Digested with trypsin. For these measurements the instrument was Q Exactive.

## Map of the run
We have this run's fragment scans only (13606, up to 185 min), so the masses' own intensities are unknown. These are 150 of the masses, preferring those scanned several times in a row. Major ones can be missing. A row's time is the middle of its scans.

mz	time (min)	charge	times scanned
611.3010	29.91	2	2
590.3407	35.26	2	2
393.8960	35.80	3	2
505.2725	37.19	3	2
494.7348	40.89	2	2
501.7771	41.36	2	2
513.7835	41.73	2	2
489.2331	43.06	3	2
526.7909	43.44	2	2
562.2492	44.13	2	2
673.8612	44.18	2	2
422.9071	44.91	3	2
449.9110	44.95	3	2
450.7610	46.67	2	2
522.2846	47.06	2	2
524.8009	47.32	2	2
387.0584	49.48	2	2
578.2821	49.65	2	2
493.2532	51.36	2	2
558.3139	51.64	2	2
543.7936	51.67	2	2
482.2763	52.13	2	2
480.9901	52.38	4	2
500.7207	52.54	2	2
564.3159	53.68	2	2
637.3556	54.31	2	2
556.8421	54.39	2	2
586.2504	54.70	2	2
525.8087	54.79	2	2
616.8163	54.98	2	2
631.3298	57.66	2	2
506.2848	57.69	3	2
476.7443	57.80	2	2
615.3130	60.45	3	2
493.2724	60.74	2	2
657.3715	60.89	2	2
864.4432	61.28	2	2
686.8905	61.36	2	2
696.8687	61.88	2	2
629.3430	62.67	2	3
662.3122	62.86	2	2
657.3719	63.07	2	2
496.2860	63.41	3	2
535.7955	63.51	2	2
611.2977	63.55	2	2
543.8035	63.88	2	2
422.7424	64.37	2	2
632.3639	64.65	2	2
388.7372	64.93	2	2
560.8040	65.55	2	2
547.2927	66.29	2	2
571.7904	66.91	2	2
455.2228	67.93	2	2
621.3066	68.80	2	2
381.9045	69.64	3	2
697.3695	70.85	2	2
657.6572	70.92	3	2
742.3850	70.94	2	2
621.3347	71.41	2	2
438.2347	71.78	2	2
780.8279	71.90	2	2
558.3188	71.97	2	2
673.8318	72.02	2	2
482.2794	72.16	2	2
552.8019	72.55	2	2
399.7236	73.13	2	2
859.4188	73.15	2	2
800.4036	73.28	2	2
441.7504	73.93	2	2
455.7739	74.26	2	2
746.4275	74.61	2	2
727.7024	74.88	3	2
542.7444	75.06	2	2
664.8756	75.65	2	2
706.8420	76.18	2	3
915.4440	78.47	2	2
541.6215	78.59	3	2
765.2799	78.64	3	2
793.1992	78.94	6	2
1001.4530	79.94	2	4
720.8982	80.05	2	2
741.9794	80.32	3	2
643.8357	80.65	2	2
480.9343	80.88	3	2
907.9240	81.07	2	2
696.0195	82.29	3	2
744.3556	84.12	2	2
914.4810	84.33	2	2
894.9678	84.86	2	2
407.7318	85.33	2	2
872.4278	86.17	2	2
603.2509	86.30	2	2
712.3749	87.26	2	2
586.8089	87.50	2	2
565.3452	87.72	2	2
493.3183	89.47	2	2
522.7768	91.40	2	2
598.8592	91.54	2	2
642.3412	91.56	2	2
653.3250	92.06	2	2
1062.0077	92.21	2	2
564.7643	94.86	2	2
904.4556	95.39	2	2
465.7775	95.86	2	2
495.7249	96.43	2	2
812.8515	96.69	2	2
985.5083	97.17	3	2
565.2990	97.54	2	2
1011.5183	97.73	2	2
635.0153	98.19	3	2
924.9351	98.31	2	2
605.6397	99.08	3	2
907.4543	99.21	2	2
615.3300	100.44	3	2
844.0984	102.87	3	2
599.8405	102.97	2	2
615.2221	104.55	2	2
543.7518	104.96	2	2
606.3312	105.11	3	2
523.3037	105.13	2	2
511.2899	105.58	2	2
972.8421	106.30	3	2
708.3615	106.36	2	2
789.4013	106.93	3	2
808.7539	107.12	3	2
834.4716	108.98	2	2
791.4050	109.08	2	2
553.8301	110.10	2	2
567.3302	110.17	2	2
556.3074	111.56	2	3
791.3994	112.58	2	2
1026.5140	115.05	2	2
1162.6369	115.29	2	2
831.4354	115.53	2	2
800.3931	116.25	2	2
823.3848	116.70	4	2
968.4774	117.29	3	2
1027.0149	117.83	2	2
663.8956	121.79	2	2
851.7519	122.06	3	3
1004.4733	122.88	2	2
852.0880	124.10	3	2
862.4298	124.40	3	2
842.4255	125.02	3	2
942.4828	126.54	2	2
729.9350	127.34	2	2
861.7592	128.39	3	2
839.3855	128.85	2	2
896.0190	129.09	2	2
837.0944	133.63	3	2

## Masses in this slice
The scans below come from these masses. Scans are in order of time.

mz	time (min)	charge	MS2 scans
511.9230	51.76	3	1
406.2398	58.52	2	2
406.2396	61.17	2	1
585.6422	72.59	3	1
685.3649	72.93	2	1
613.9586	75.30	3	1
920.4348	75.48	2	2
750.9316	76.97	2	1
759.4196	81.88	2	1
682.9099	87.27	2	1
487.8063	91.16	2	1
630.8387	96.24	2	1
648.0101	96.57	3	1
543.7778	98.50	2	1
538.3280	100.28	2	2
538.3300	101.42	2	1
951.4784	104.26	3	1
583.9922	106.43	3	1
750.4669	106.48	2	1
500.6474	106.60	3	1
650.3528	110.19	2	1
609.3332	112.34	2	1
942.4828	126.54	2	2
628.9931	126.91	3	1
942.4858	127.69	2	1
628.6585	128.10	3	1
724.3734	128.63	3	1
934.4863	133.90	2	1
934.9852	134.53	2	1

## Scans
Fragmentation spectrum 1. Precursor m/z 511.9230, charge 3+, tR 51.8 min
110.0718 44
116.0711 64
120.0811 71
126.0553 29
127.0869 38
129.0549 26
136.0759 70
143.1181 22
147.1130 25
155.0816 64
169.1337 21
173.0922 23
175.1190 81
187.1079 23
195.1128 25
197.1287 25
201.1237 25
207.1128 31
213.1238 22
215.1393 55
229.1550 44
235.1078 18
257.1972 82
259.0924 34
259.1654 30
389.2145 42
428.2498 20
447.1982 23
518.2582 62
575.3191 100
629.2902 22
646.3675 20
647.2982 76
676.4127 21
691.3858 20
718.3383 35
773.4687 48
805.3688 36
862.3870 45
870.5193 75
Annotation:
175.1190	y1+
389.2145	y3+
195.1128	y3++
518.2582	y4+
647.2982	y5+
718.3383	y6+
805.3688	y7+
862.3870	y8+
428.2498	b4+
575.3191	b5+
629.2902	y5-H2O+
120.0811	imm(F)
Peptide call: KEVAFPGSAEEVDR [99%]

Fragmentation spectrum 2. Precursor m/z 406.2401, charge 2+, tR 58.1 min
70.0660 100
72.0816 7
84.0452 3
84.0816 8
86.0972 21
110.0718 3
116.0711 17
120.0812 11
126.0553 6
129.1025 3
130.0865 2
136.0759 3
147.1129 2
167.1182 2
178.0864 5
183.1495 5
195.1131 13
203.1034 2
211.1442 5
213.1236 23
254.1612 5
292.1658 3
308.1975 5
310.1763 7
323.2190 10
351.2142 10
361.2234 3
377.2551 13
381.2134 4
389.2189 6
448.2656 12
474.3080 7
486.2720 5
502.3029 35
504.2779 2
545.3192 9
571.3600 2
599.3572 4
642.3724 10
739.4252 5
Annotation:
116.0711	y1+
213.1236	y2+
310.1763	y3+
504.2779	y5+
211.1442	b2+
308.1975	b3+
502.3029	b5+
599.3572	b6+
195.1131	y2-H2O+
292.1658	y3-H2O+
389.2189	y4-H2O+
183.1495	a2+
474.3080	a5+
571.3600	a6+
486.2720	PPPPP internal
70.0660	imm(P)
86.0972	imm(L/I)
Peptide call: LPPPPPPP [90%]; else IPPPPPPP [5%]
The I/L forms fit the peaks equally well.

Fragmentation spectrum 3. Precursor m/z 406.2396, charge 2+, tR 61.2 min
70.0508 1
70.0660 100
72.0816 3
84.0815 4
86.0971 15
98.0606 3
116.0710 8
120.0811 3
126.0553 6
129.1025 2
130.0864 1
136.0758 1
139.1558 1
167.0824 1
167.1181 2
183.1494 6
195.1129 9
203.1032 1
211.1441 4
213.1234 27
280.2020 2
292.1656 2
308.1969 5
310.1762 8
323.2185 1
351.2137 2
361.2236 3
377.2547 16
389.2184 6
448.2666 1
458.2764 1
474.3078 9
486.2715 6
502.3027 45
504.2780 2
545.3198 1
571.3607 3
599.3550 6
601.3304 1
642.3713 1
Same precursor as scan 2, but 3 min later. The peaks in common include scan 2's b2+, b3+, b5+, b6+, y1+, y2+, y3+ and y5+.
Annotation:
116.0710	y1+
213.1234	y2+
310.1762	y3+
504.2780	y5+
601.3304	y6+
211.1441	b2+
308.1969	b3+
502.3027	b5+
599.3550	b6+
98.0606	y1-H2O+
195.1129	y2-H2O+
292.1656	y3-H2O+
389.2184	y4-H2O+
183.1494	a2+
280.2020	a3+
474.3078	a5+
571.3607	a6+
486.2715	PPPPP internal
70.0660	imm(P)
86.0971	imm(L/I)
Peptide call: LPPPPPPP [90%]; else IPPPPPPP [5%]
The I/L forms fit the peaks equally well.

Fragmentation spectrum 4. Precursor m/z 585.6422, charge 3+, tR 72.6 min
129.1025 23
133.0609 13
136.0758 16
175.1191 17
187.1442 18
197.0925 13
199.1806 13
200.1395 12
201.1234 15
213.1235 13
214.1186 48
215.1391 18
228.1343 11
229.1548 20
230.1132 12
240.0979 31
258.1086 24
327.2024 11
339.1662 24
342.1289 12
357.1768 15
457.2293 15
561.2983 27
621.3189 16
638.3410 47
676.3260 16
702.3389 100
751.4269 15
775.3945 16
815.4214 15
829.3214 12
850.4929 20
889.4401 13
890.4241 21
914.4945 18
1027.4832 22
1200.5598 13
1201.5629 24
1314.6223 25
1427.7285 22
Annotation:
175.1191	y1+
561.2983	y5+
676.3260	y6+
775.3945	y7+
890.4241	y8+
1027.4832	y9+
1314.6223	y12+
214.1186	b2+
327.2024	b3+
197.0925	b2-NH3+
Peptide call: VNILLSSHDVN[Deamidated]GLSER selected as M+1 [80%]

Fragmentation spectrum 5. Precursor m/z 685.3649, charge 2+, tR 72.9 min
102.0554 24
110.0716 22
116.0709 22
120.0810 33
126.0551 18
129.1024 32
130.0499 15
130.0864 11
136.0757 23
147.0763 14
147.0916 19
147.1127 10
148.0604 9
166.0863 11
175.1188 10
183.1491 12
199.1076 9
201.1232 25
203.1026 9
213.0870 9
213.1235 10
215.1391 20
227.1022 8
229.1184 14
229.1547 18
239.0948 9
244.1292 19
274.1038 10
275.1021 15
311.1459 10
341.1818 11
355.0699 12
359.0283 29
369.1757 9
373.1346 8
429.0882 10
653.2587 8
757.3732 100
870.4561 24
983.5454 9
Annotation:
175.1188	y1+
757.3732	y6+
870.4561	y7+
983.5454	y8+
274.1038	b3+
369.1757	b4-H2O+
102.0554	a1+
110.0716	imm(H)
120.0810	imm(F)
Peptide call: EGSLLLPHFNSR [90%]

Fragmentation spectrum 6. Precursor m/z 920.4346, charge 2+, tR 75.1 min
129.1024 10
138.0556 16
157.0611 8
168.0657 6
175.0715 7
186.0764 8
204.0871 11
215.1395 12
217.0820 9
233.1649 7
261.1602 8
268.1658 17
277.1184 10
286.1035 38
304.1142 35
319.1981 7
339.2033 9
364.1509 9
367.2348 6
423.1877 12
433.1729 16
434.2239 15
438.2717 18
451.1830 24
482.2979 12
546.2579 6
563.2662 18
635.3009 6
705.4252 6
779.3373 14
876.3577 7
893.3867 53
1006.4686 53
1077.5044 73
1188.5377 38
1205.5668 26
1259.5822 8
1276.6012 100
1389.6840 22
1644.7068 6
Annotation:
319.1981	y3+
434.2239	y4+
563.2662	y5+
779.3373	y7+
893.3867	y8+
1006.4686	y9+
1077.5044	y10+
1205.5668	y11+
1276.6012	y12+
1389.6840	y13+
175.0715	b2+
304.1142	b3+
451.1830	b4+
635.3009	b6+
129.1024	y1-H2O+
876.3577	y8-NH3+
1188.5377	y11-NH3+
157.0611	b2-H2O+
286.1035	b3-H2O+
433.1729	b4-H2O+
546.2579	b5-H2O+
1259.5822	b12-H2O+
423.1877	a4+
217.0820	SE internal
233.1649	FL-CO internal
261.1602	FL internal
277.1184	EF internal
364.1509	SEF internal
Peptide call: SSEFLAQALNTDEDTAK [99%]

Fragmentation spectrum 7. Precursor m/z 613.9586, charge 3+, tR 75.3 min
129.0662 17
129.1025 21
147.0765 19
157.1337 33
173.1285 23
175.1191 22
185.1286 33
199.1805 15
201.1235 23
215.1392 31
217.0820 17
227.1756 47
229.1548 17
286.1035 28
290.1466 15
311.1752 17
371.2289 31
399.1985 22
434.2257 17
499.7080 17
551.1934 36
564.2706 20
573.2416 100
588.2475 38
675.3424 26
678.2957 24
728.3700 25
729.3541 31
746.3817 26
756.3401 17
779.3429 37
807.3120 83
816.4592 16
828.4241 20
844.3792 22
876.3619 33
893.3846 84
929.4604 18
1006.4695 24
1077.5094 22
The same neutral mass as scan 6, in a different charge state and at about the same time. The peaks in common include that scan's y4+, y7+, y8+, y9+ and y10+.
Annotation:
434.2257	y4+
678.2957	y6+
779.3429	y7+
893.3846	y8+
1006.4695	y9+
1077.5094	y10+
564.2706	b5+
129.1025	y1-H2O+
201.1235	y2-NH3+
876.3619	y8-NH3+
286.1035	b3-H2O+
147.0765	a2+
Peptide call: SSEFLAQALNTDEDTAK [90%]

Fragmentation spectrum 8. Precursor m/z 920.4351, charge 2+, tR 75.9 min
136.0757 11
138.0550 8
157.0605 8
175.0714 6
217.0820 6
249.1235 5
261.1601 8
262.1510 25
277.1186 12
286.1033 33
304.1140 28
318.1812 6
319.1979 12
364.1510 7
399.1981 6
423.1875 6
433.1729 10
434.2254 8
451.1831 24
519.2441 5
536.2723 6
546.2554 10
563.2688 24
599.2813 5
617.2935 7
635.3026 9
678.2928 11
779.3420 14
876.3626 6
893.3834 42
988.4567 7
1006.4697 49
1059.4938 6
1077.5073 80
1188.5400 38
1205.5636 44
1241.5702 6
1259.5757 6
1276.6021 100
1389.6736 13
Same precursor as scan 6. Shared peaks include that scan's y5+, y7+, y8+, y9+, y10+, y11+, y12+ and y13+.
Annotation:
319.1979	y3+
434.2254	y4+
563.2688	y5+
678.2928	y6+
779.3420	y7+
893.3834	y8+
1006.4697	y9+
1077.5073	y10+
1205.5636	y11+
1276.6021	y12+
1389.6736	y13+
175.0714	b2+
304.1140	b3+
451.1831	b4+
635.3026	b6+
876.3626	y8-NH3+
988.4567	y9-H2O+
1059.4938	y10-H2O+
1188.5400	y11-NH3+
157.0605	b2-H2O+
286.1033	b3-H2O+
433.1729	b4-H2O+
546.2554	b5-H2O+
617.2935	b6-H2O+
423.1875	a4+
217.0820	SE internal
249.1235	EF-CO internal
261.1601	FL internal
277.1186	EF internal
364.1510	SEF internal
Peptide call: SSEFLAQALNTDEDTAK [99%]

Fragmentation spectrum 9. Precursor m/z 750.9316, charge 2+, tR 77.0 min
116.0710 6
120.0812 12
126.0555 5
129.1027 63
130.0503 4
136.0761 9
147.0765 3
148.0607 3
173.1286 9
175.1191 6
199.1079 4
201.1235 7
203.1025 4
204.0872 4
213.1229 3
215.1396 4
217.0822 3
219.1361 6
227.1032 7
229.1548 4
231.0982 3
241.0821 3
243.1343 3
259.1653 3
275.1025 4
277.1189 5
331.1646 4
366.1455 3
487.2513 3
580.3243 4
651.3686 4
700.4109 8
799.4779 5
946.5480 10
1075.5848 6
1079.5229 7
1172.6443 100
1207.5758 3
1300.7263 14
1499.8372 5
Annotation:
175.1191	y1+
700.4109	y6+
799.4779	y7+
946.5480	y8+
1075.5848	y9+
1172.6443	y10+
201.1235	b2+
173.1286	a2+
199.1079	PE-CO internal
227.1032	PE internal
277.1189	EF internal
120.0812	imm(F)
Peptide call: SLKPEFVQIVNAR [99%]

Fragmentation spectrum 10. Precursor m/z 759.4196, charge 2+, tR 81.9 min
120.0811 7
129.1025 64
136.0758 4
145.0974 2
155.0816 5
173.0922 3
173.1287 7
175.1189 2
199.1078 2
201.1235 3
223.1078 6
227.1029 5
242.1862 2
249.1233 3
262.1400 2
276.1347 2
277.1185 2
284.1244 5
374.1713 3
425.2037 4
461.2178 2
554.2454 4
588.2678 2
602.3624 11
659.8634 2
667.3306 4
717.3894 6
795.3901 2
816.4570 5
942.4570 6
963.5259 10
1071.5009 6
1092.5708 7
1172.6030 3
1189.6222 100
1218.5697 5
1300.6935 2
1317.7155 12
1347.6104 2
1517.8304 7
Annotation:
175.1189	y1+
602.3624	y5+
717.3894	y6+
816.4570	y7+
963.5259	y8+
1092.5708	y9+
1189.6222	y10+
1317.7155	y11+
201.1235	b2+
1172.6030	y10-NH3+
1300.6935	y11-NH3+
173.1287	a2+
1517.8304	prec+
199.1078	PE-CO internal
227.1029	PE internal
242.1862	LK internal
249.1233	EF-CO internal
277.1185	EF internal
374.1713	PEF internal
588.2678	PEFVD internal
120.0811	imm(F)
Peptide call: SLKPEFVDIINSR [99%]

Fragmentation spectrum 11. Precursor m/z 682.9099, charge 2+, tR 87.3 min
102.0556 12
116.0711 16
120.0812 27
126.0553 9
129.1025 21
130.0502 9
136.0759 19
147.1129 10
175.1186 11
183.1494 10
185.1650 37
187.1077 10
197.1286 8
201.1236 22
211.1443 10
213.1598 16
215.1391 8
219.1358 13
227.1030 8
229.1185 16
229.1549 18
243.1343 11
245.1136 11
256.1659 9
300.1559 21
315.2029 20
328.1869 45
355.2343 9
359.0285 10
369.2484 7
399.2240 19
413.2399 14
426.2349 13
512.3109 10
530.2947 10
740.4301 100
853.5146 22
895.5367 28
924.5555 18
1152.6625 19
Annotation:
147.1129	y1+
315.2029	y3+
530.2947	y5+
740.4301	y7+
853.5146	y8+
924.5555	y9+
1152.6625	y11+
213.1598	b2+
328.1869	b3+
512.3109	b5+
129.1025	y1-H2O+
201.1236	y2-NH3+
399.2240	y4-NH3+
185.1650	a2+
183.1494	IP-CO internal
211.1443	IP internal
229.1185	DL internal
300.1559	DLA internal
413.2399	DLAI internal
426.2349	PINT internal
Peptide call: IVDLAIPINTPAK [99%]

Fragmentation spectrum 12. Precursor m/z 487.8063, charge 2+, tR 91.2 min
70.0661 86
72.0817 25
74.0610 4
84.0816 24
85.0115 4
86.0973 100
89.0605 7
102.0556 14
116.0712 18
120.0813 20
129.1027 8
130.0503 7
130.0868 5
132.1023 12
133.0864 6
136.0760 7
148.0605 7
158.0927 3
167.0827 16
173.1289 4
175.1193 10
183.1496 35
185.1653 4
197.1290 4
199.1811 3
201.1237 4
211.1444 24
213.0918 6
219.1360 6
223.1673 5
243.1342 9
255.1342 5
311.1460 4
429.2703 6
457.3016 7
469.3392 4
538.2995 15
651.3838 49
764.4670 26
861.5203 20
Annotation:
175.1193	y1+
538.2995	y4+
651.3838	y5+
764.4670	y6+
861.5203	y7+
211.1444	b2+
158.0927	y1-NH3+
183.1496	a2+
173.1289	LS-CO internal
201.1237	LS internal
70.0661	imm(P)
86.0973	imm(L/I)
136.0760	imm(Y)
Peptide call: LPILSYLR [99%]

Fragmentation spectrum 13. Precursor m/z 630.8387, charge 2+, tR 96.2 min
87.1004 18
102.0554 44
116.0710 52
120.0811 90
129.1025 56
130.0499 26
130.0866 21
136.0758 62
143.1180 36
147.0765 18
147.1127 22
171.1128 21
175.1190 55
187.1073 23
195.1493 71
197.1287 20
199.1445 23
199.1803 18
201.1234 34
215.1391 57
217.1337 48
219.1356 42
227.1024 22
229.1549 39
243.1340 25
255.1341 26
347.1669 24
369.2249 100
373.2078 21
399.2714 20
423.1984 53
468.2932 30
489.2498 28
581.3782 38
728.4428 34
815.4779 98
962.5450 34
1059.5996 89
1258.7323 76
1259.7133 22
Annotation:
175.1190	y1+
369.2249	y3+
468.2932	y4+
581.3782	y5+
728.4428	y6+
815.4779	y7+
962.5450	y8+
1059.5996	y9+
120.0811	imm(F)
Peptide call: NSPFSFLVPPR [99%]

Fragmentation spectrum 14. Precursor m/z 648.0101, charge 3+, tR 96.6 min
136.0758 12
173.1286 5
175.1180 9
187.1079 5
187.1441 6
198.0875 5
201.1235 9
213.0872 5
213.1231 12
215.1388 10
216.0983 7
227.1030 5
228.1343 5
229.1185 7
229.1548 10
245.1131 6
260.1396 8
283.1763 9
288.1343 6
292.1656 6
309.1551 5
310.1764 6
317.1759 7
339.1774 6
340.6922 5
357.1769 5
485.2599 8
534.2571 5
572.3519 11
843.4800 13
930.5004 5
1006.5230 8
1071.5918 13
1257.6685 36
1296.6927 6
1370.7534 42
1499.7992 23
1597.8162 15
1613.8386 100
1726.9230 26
Annotation:
175.1180	y1+
572.3519	y6+
843.4800	y8+
1071.5918	y10+
1257.6685	y11+
1370.7534	y12+
1499.7992	y13+
1613.8386	y14+
1726.9230	y15+
216.0983	b3+
198.0875	b3-H2O+
187.1441	TL-CO internal
201.1235	LD-CO internal
215.1388	TL internal
228.1343	LN internal
229.1185	LD internal
357.1769	LNE internal
Peptide call: GGTLNELWLDRDLGIGGR [99%]

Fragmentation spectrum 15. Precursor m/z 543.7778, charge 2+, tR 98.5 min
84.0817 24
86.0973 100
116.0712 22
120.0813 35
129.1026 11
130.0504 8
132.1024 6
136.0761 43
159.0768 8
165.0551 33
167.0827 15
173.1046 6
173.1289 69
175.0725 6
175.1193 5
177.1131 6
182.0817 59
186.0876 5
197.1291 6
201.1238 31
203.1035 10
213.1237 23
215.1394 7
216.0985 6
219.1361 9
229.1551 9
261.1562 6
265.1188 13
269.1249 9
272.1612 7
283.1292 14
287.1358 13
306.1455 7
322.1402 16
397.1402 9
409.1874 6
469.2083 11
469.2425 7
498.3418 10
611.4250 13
Annotation:
182.0817	y1+
283.1292	y2+
201.1238	b2+
272.1612	b3+
265.1188	y2-H2O+
322.1402	y3-H2O+
469.2083	y4-H2O+
469.2425	b5-H2O+
173.1289	a2+
159.0768	GT internal
186.0876	AN internal
197.1291	TI-H2O internal
215.1394	TI internal
216.0985	NT internal
269.1249	ANT-H2O internal
287.1358	ANT internal
306.1455	FGT internal
86.0973	imm(L/I)
120.0813	imm(F)
136.0761	imm(Y)
Peptide call: SLANTIFGTY [65%]

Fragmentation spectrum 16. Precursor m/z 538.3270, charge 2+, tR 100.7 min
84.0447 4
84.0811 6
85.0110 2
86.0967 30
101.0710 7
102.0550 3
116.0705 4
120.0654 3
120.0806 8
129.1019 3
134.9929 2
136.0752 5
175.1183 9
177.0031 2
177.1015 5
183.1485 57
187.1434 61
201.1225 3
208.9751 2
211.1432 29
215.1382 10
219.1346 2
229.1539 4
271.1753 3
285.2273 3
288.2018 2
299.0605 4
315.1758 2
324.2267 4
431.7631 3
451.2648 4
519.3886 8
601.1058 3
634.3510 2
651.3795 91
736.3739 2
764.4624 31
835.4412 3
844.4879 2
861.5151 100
Against scan 12, the neutral mass is about 101.04 Da heavier. Shared peaks include scan 12's y1+, y5+, y6+ and y7+.
Annotation:
175.1183	y1+
288.2018	y2+
451.2648	y3+
651.3795	y5+
764.4624	y6+
861.5151	y7+
215.1382	b2+
271.1753	y2-NH3+
634.3510	y5-NH3+
844.4879	y7-NH3+
187.1434	a2+
183.1485	LP-CO internal
201.1225	LS internal
211.1432	LP internal
324.2267	LPI internal
86.0967	imm(L/I)
136.0752	imm(Y)
Peptide call: TLPILSYLR [99%]

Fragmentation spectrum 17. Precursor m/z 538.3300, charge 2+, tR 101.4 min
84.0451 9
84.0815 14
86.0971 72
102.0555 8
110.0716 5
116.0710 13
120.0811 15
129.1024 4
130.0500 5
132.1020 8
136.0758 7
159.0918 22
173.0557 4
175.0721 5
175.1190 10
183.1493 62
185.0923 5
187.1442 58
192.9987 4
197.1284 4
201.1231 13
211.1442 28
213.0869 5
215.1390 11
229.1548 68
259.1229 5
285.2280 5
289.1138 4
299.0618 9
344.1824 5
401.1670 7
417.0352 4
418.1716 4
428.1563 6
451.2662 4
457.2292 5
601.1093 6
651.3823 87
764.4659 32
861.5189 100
The same precursor as scan 16. Shared peaks include scan 16's b2+, y1+, y3+, y5+, y6+ and y7+.
Annotation:
175.1190	y1+
451.2662	y3+
651.3823	y5+
764.4659	y6+
861.5189	y7+
215.1390	b2+
197.1284	b2-H2O+
187.1442	a2+
183.1493	LP-CO internal
201.1231	LS internal
211.1442	LP internal
86.0971	imm(L/I)
136.0758	imm(Y)
Peptide call: TLPILSYLR [98%]

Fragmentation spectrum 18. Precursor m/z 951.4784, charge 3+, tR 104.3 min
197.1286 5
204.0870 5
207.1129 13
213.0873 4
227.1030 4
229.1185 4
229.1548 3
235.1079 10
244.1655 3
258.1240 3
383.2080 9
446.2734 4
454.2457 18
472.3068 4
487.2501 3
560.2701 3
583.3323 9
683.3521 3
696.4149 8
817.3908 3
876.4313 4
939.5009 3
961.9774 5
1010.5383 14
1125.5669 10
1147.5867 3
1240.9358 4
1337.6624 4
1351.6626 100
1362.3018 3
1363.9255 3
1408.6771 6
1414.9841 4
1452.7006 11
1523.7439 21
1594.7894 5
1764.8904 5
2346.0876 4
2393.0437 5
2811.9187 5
Annotation:
446.2734	y4+
583.3323	y5+
696.4149	y6+
939.5009	y8+
1010.5383	y9+
1125.5669	y10+
1351.6626	y12+
1452.7006	y13+
1523.7439	y14+
1594.7894	y15+
1764.8904	y17+
961.9774	y19++
235.1079	b2+
560.2701	b5+
817.3908	b7+
207.1129	a2+
197.1286	PV internal
227.1030	EP internal
229.1185	DI internal
258.1240	WA internal
383.2080	PVW internal
454.2457	PVWA internal
Peptide call: AYEPVWAIGTGLAATPEDAQDIHASIR [99%]

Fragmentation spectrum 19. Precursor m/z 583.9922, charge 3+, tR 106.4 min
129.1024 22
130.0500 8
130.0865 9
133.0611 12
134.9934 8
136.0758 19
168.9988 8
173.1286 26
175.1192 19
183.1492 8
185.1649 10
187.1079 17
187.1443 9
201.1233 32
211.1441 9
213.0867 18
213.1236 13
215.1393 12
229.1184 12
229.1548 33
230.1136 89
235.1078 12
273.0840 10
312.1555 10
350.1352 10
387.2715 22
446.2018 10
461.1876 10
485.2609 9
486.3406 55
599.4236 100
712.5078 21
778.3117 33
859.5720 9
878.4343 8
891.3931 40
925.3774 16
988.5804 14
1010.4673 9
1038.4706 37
Annotation:
175.1192	y1+
387.2715	y3+
486.3406	y4+
599.4236	y5+
712.5078	y6+
859.5720	y7+
211.1441	b2+
891.3931	b8+
446.2018	b8++
1038.4706	b9+
183.1492	a2+
1010.4673	a9+
Peptide call: LPQHNDADFILVVLR [99%]

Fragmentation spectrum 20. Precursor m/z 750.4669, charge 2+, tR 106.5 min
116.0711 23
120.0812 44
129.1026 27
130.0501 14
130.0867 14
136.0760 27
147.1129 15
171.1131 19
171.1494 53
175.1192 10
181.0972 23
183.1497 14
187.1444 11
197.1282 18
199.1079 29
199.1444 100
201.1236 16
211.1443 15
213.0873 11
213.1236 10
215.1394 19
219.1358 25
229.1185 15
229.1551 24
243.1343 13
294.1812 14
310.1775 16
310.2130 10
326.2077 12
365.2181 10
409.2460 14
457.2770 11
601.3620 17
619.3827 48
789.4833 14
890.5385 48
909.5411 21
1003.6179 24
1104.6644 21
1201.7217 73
Annotation:
147.1129	y1+
310.1775	y2+
890.5385	y8+
1003.6179	y9+
1104.6644	y10+
1201.7217	y11+
601.3620	y11++
199.1444	b2+
129.1026	y1-H2O+
130.0867	y1-NH3+
171.1494	a2+
171.1131	GI internal
181.0972	PT-H2O internal
183.1497	IP-CO internal
187.1444	TI-CO internal
197.1282	VP internal
199.1079	PT internal
201.1236	IS internal
211.1443	IP internal
215.1394	TI internal
136.0760	imm(Y)
Peptide call: VVVPTISGIPLIYK selected as M+1 [99%]

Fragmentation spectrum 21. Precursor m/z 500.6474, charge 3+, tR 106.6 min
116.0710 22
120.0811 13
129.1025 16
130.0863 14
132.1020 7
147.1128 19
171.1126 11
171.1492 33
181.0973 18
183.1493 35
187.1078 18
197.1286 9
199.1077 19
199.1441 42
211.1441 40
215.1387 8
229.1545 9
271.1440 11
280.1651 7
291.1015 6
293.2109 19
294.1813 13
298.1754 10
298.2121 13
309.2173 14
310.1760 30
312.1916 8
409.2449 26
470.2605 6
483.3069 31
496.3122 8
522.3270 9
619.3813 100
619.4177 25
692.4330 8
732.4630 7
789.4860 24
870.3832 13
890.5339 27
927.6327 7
Annotation:
147.1128	y1+
310.1760	y2+
890.5339	y8+
199.1441	b2+
298.2121	b3+
496.3122	b5+
129.1025	y1-H2O+
130.0863	y1-NH3+
171.1492	a2+
280.1651	VPT-H2O internal
294.1813	PTI-H2O internal
298.1754	VPT internal
312.1916	PTI internal
Peptide call: VVVPTISGIPLIYK selected as M+1 [90%]

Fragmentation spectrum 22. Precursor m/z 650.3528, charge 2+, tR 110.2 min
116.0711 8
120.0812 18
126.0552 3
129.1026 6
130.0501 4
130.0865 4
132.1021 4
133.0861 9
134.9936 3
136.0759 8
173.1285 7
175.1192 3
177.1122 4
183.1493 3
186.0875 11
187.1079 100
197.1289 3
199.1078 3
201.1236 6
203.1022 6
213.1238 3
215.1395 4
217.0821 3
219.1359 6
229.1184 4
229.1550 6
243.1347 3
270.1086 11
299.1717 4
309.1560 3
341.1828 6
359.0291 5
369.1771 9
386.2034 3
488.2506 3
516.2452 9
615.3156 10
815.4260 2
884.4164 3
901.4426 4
Annotation:
187.1079	y2+
186.0875	b2+
299.1717	b3+
386.2034	b4+
901.4426	b9+
369.1771	b4-NH3+
884.4164	b9-NH3+
173.1285	LS-CO internal
201.1236	LS internal
270.1086	PGD internal
516.2452	PGDVF internal
615.3156	PGDVFV internal
120.0812	imm(F)
Peptide call: ANLSPGDVFVIPA [60%]

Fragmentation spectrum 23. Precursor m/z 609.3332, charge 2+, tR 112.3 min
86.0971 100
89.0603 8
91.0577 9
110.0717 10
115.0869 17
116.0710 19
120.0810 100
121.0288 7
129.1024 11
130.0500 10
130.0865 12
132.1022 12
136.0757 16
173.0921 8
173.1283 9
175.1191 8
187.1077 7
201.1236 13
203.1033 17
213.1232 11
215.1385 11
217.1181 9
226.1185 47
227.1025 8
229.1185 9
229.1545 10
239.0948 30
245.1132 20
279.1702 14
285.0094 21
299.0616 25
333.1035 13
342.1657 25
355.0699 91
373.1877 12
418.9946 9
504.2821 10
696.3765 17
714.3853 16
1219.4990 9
Annotation:
132.1022	y1+
279.1702	y2+
504.2821	y4+
714.3853	b7+
696.3765	b7-H2O+
373.1877	PQF internal
86.0971	imm(L/I)
120.0810	imm(F)
Peptide call: LGPM[Oxidation]VTVPQFL [65%]

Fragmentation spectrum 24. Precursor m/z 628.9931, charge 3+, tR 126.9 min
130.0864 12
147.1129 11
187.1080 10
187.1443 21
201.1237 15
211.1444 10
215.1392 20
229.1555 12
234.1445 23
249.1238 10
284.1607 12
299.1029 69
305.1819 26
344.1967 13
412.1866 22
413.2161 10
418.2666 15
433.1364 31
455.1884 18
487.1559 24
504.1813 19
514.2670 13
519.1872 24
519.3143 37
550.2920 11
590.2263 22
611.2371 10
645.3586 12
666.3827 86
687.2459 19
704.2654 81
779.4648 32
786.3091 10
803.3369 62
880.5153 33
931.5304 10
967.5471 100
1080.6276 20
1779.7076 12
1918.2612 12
Annotation:
147.1129	y1+
234.1445	y2+
305.1819	y3+
418.2666	y4+
519.3143	y5+
967.5471	y9+
1080.6276	y10+
519.1872	b6+
590.2263	b7+
704.2654	b8+
803.3369	b9+
130.0864	y1-NH3+
201.1237	y4-NH3++
455.1884	b6-CH4SO+
687.2459	b8-NH3+
786.3091	b9-NH3+
187.1443	TI-CO internal
215.1392	TI internal
Peptide call: ADM[Oxidation]GGAANVLATIYTLASK selected as M+2 [99%]

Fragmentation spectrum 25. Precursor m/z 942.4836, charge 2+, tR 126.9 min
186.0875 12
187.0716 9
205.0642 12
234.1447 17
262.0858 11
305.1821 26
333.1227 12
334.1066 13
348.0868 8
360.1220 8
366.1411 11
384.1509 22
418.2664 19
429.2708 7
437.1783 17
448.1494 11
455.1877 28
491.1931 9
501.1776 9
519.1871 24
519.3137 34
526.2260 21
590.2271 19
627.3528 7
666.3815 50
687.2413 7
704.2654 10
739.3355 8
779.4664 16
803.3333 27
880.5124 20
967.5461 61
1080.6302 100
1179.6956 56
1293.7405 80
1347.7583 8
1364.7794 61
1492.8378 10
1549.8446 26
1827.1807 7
Annotation:
234.1447	y2+
305.1821	y3+
418.2664	y4+
519.3137	y5+
967.5461	y9+
1080.6302	y10+
1179.6956	y11+
1293.7405	y12+
1364.7794	y13+
1492.8378	y15+
187.0716	b2+
334.1066	b3+
448.1494	b5+
519.1871	b6+
590.2271	b7+
704.2654	b8+
803.3333	b9+
1347.7583	y13-NH3+
384.1509	b5-CH4SO+
455.1877	b6-CH4SO+
501.1776	b6-H2O+
526.2260	b7-CH4SO+
687.2413	b8-NH3+
739.3355	b9-CH4SO+
491.1931	a6+
186.0875	AN internal
205.0642	M[Oxidation]G internal
262.0858	M[Oxidation]GG internal
333.1227	M[Oxidation]GGA internal
Peptide call: ADM[Oxidation]GGAANVLATIYTLASK selected as M+1 [99%]

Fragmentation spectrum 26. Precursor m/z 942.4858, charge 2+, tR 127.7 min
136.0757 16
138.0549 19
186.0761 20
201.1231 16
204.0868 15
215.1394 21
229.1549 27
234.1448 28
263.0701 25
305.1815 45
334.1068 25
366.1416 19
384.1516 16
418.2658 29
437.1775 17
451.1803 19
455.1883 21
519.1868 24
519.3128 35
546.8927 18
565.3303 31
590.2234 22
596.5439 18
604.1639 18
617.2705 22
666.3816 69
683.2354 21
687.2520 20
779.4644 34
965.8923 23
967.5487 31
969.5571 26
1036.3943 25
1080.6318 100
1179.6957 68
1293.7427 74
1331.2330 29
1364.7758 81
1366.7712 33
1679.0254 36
Annotation:
234.1448	y2+
305.1815	y3+
418.2658	y4+
519.3128	y5+
967.5487	y9+
1080.6318	y10+
1179.6957	y11+
1293.7427	y12+
1364.7758	y13+
334.1068	b3+
519.1868	b6+
590.2234	b7+
384.1516	b5-CH4SO+
455.1883	b6-CH4SO+
215.1394	TI internal
263.0701	DM[Oxidation] internal
136.0757	imm(Y)
Peptide call: ADM[Oxidation]GGAANVLATIYTLASK selected as M+1 [99%]

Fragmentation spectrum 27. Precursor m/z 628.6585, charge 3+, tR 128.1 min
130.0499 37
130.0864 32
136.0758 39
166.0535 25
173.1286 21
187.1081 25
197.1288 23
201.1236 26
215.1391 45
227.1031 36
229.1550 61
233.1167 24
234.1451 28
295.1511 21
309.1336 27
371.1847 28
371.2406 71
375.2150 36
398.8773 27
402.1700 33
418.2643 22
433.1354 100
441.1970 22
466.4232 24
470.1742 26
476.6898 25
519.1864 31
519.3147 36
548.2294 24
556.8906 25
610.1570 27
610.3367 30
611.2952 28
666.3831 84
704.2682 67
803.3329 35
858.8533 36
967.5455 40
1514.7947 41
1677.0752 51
Annotation:
234.1451	y2+
418.2643	y4+
519.3147	y5+
967.5455	y9+
519.1864	b6+
704.2682	b8+
803.3329	b9+
130.0864	y1-NH3+
201.1236	y4-NH3++
136.0758	imm(Y)
Peptide call: ADM[Oxidation]GGAANVLATIYTLASK selected as M+1 [90%]

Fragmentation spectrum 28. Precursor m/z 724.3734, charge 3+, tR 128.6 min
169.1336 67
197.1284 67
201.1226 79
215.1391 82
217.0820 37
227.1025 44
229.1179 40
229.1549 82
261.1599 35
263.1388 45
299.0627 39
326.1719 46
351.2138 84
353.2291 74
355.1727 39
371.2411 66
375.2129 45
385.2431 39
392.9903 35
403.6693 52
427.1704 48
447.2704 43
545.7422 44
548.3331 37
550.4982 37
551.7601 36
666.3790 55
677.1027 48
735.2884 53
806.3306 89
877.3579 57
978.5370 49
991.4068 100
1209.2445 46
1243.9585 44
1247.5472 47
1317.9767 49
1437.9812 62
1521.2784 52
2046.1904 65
Annotation:
735.2884	b7+
806.3306	b8+
403.6693	b8++
877.3579	b9+
991.4068	b10+
545.7422	b11++
201.1226	y4-NH3++
385.2431	VLAT internal
Peptide call: MRADM[Oxidation]GGAANVLATIYTLASK selected as M+1 [35%]; else M[Oxidation]RADMGGAANVLATIYTLASK selected as M+1 [20%]
Same sequence; the site is what is uncertain.

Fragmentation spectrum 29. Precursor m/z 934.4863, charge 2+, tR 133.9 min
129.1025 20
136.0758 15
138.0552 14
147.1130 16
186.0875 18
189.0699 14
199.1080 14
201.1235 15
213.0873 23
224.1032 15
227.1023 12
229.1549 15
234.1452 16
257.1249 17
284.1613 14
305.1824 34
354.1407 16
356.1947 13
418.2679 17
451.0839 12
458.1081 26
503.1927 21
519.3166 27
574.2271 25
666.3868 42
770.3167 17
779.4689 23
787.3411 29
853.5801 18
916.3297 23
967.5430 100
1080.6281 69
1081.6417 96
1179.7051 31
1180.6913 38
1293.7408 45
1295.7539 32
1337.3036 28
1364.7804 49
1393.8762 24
Annotation:
147.1130	y1+
234.1452	y2+
305.1824	y3+
418.2679	y4+
519.3166	y5+
967.5430	y9+
1080.6281	y10+
1179.7051	y11+
1293.7408	y12+
1364.7804	y13+
503.1927	b6+
574.2271	b7+
787.3411	b9+
129.1025	y1-H2O+
770.3167	b9-NH3+
186.0875	AN internal
189.0699	MG internal
257.1249	AAN internal
356.1947	AANV internal
136.0758	imm(Y)
Peptide call: ADMGGAANVLATIYTLASK selected as M+1 [99%]

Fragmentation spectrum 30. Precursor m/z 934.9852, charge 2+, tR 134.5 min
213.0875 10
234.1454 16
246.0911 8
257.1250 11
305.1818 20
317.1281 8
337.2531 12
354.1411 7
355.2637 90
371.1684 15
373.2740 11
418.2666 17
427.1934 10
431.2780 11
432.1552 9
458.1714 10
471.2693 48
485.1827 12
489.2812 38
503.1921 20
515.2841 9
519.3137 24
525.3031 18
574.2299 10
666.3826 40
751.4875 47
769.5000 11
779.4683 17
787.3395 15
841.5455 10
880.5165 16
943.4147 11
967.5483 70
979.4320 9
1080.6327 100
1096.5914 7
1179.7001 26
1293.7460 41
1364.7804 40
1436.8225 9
Annotation:
234.1454	y2+
305.1818	y3+
418.2666	y4+
519.3137	y5+
967.5483	y9+
1080.6327	y10+
1179.7001	y11+
1293.7460	y12+
1364.7804	y13+
432.1552	b5+
503.1921	b6+
574.2299	b7+
787.3395	b9+
485.1827	b6-H2O+
246.0911	MGG internal
257.1250	AAN internal
317.1281	MGGA internal
Peptide call: ADMGGAANVLATIYTLASK selected as M+2 [99%]

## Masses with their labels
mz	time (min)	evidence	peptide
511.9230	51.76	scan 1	KEVAFPGSAEEVDR
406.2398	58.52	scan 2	LPPPPPPP
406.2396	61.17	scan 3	LPPPPPPP
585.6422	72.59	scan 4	VNILLSSHDVN[Deamidated]GLSER selected as M+1 (uncertain)
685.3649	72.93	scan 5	EGSLLLPHFNSR
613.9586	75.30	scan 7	SSEFLAQALNTDEDTAK
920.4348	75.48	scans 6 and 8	SSEFLAQALNTDEDTAK
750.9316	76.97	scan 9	SLKPEFVQIVNAR
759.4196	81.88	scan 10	SLKPEFVDIINSR
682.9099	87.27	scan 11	IVDLAIPINTPAK
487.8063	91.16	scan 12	LPILSYLR
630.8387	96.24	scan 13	NSPFSFLVPPR
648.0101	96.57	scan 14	GGTLNELWLDRDLGIGGR
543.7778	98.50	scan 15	SLANTIFGTY (uncertain)
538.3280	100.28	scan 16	TLPILSYLR
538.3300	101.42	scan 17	TLPILSYLR
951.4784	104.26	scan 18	AYEPVWAIGTGLAATPEDAQDIHASIR
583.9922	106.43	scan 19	LPQHNDADFILVVLR
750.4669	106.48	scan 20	VVVPTISGIPLIYK selected as M+1
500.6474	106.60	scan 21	VVVPTISGIPLIYK selected as M+1
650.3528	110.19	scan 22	ANLSPGDVFVIPA (uncertain)
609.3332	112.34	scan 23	LGPM[Oxidation]VTVPQFL (uncertain)
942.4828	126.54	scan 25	ADM[Oxidation]GGAANVLATIYTLASK selected as M+1
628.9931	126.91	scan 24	ADM[Oxidation]GGAANVLATIYTLASK selected as M+2
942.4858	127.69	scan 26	ADM[Oxidation]GGAANVLATIYTLASK selected as M+1
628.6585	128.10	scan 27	ADM[Oxidation]GGAANVLATIYTLASK selected as M+1
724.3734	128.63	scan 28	MRADM[Oxidation]GGAANVLATIYTLASK selected as M+1 (only a guess)
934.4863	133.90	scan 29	ADMGGAANVLATIYTLASK selected as M+1
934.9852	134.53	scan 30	ADMGGAANVLATIYTLASK selected as M+2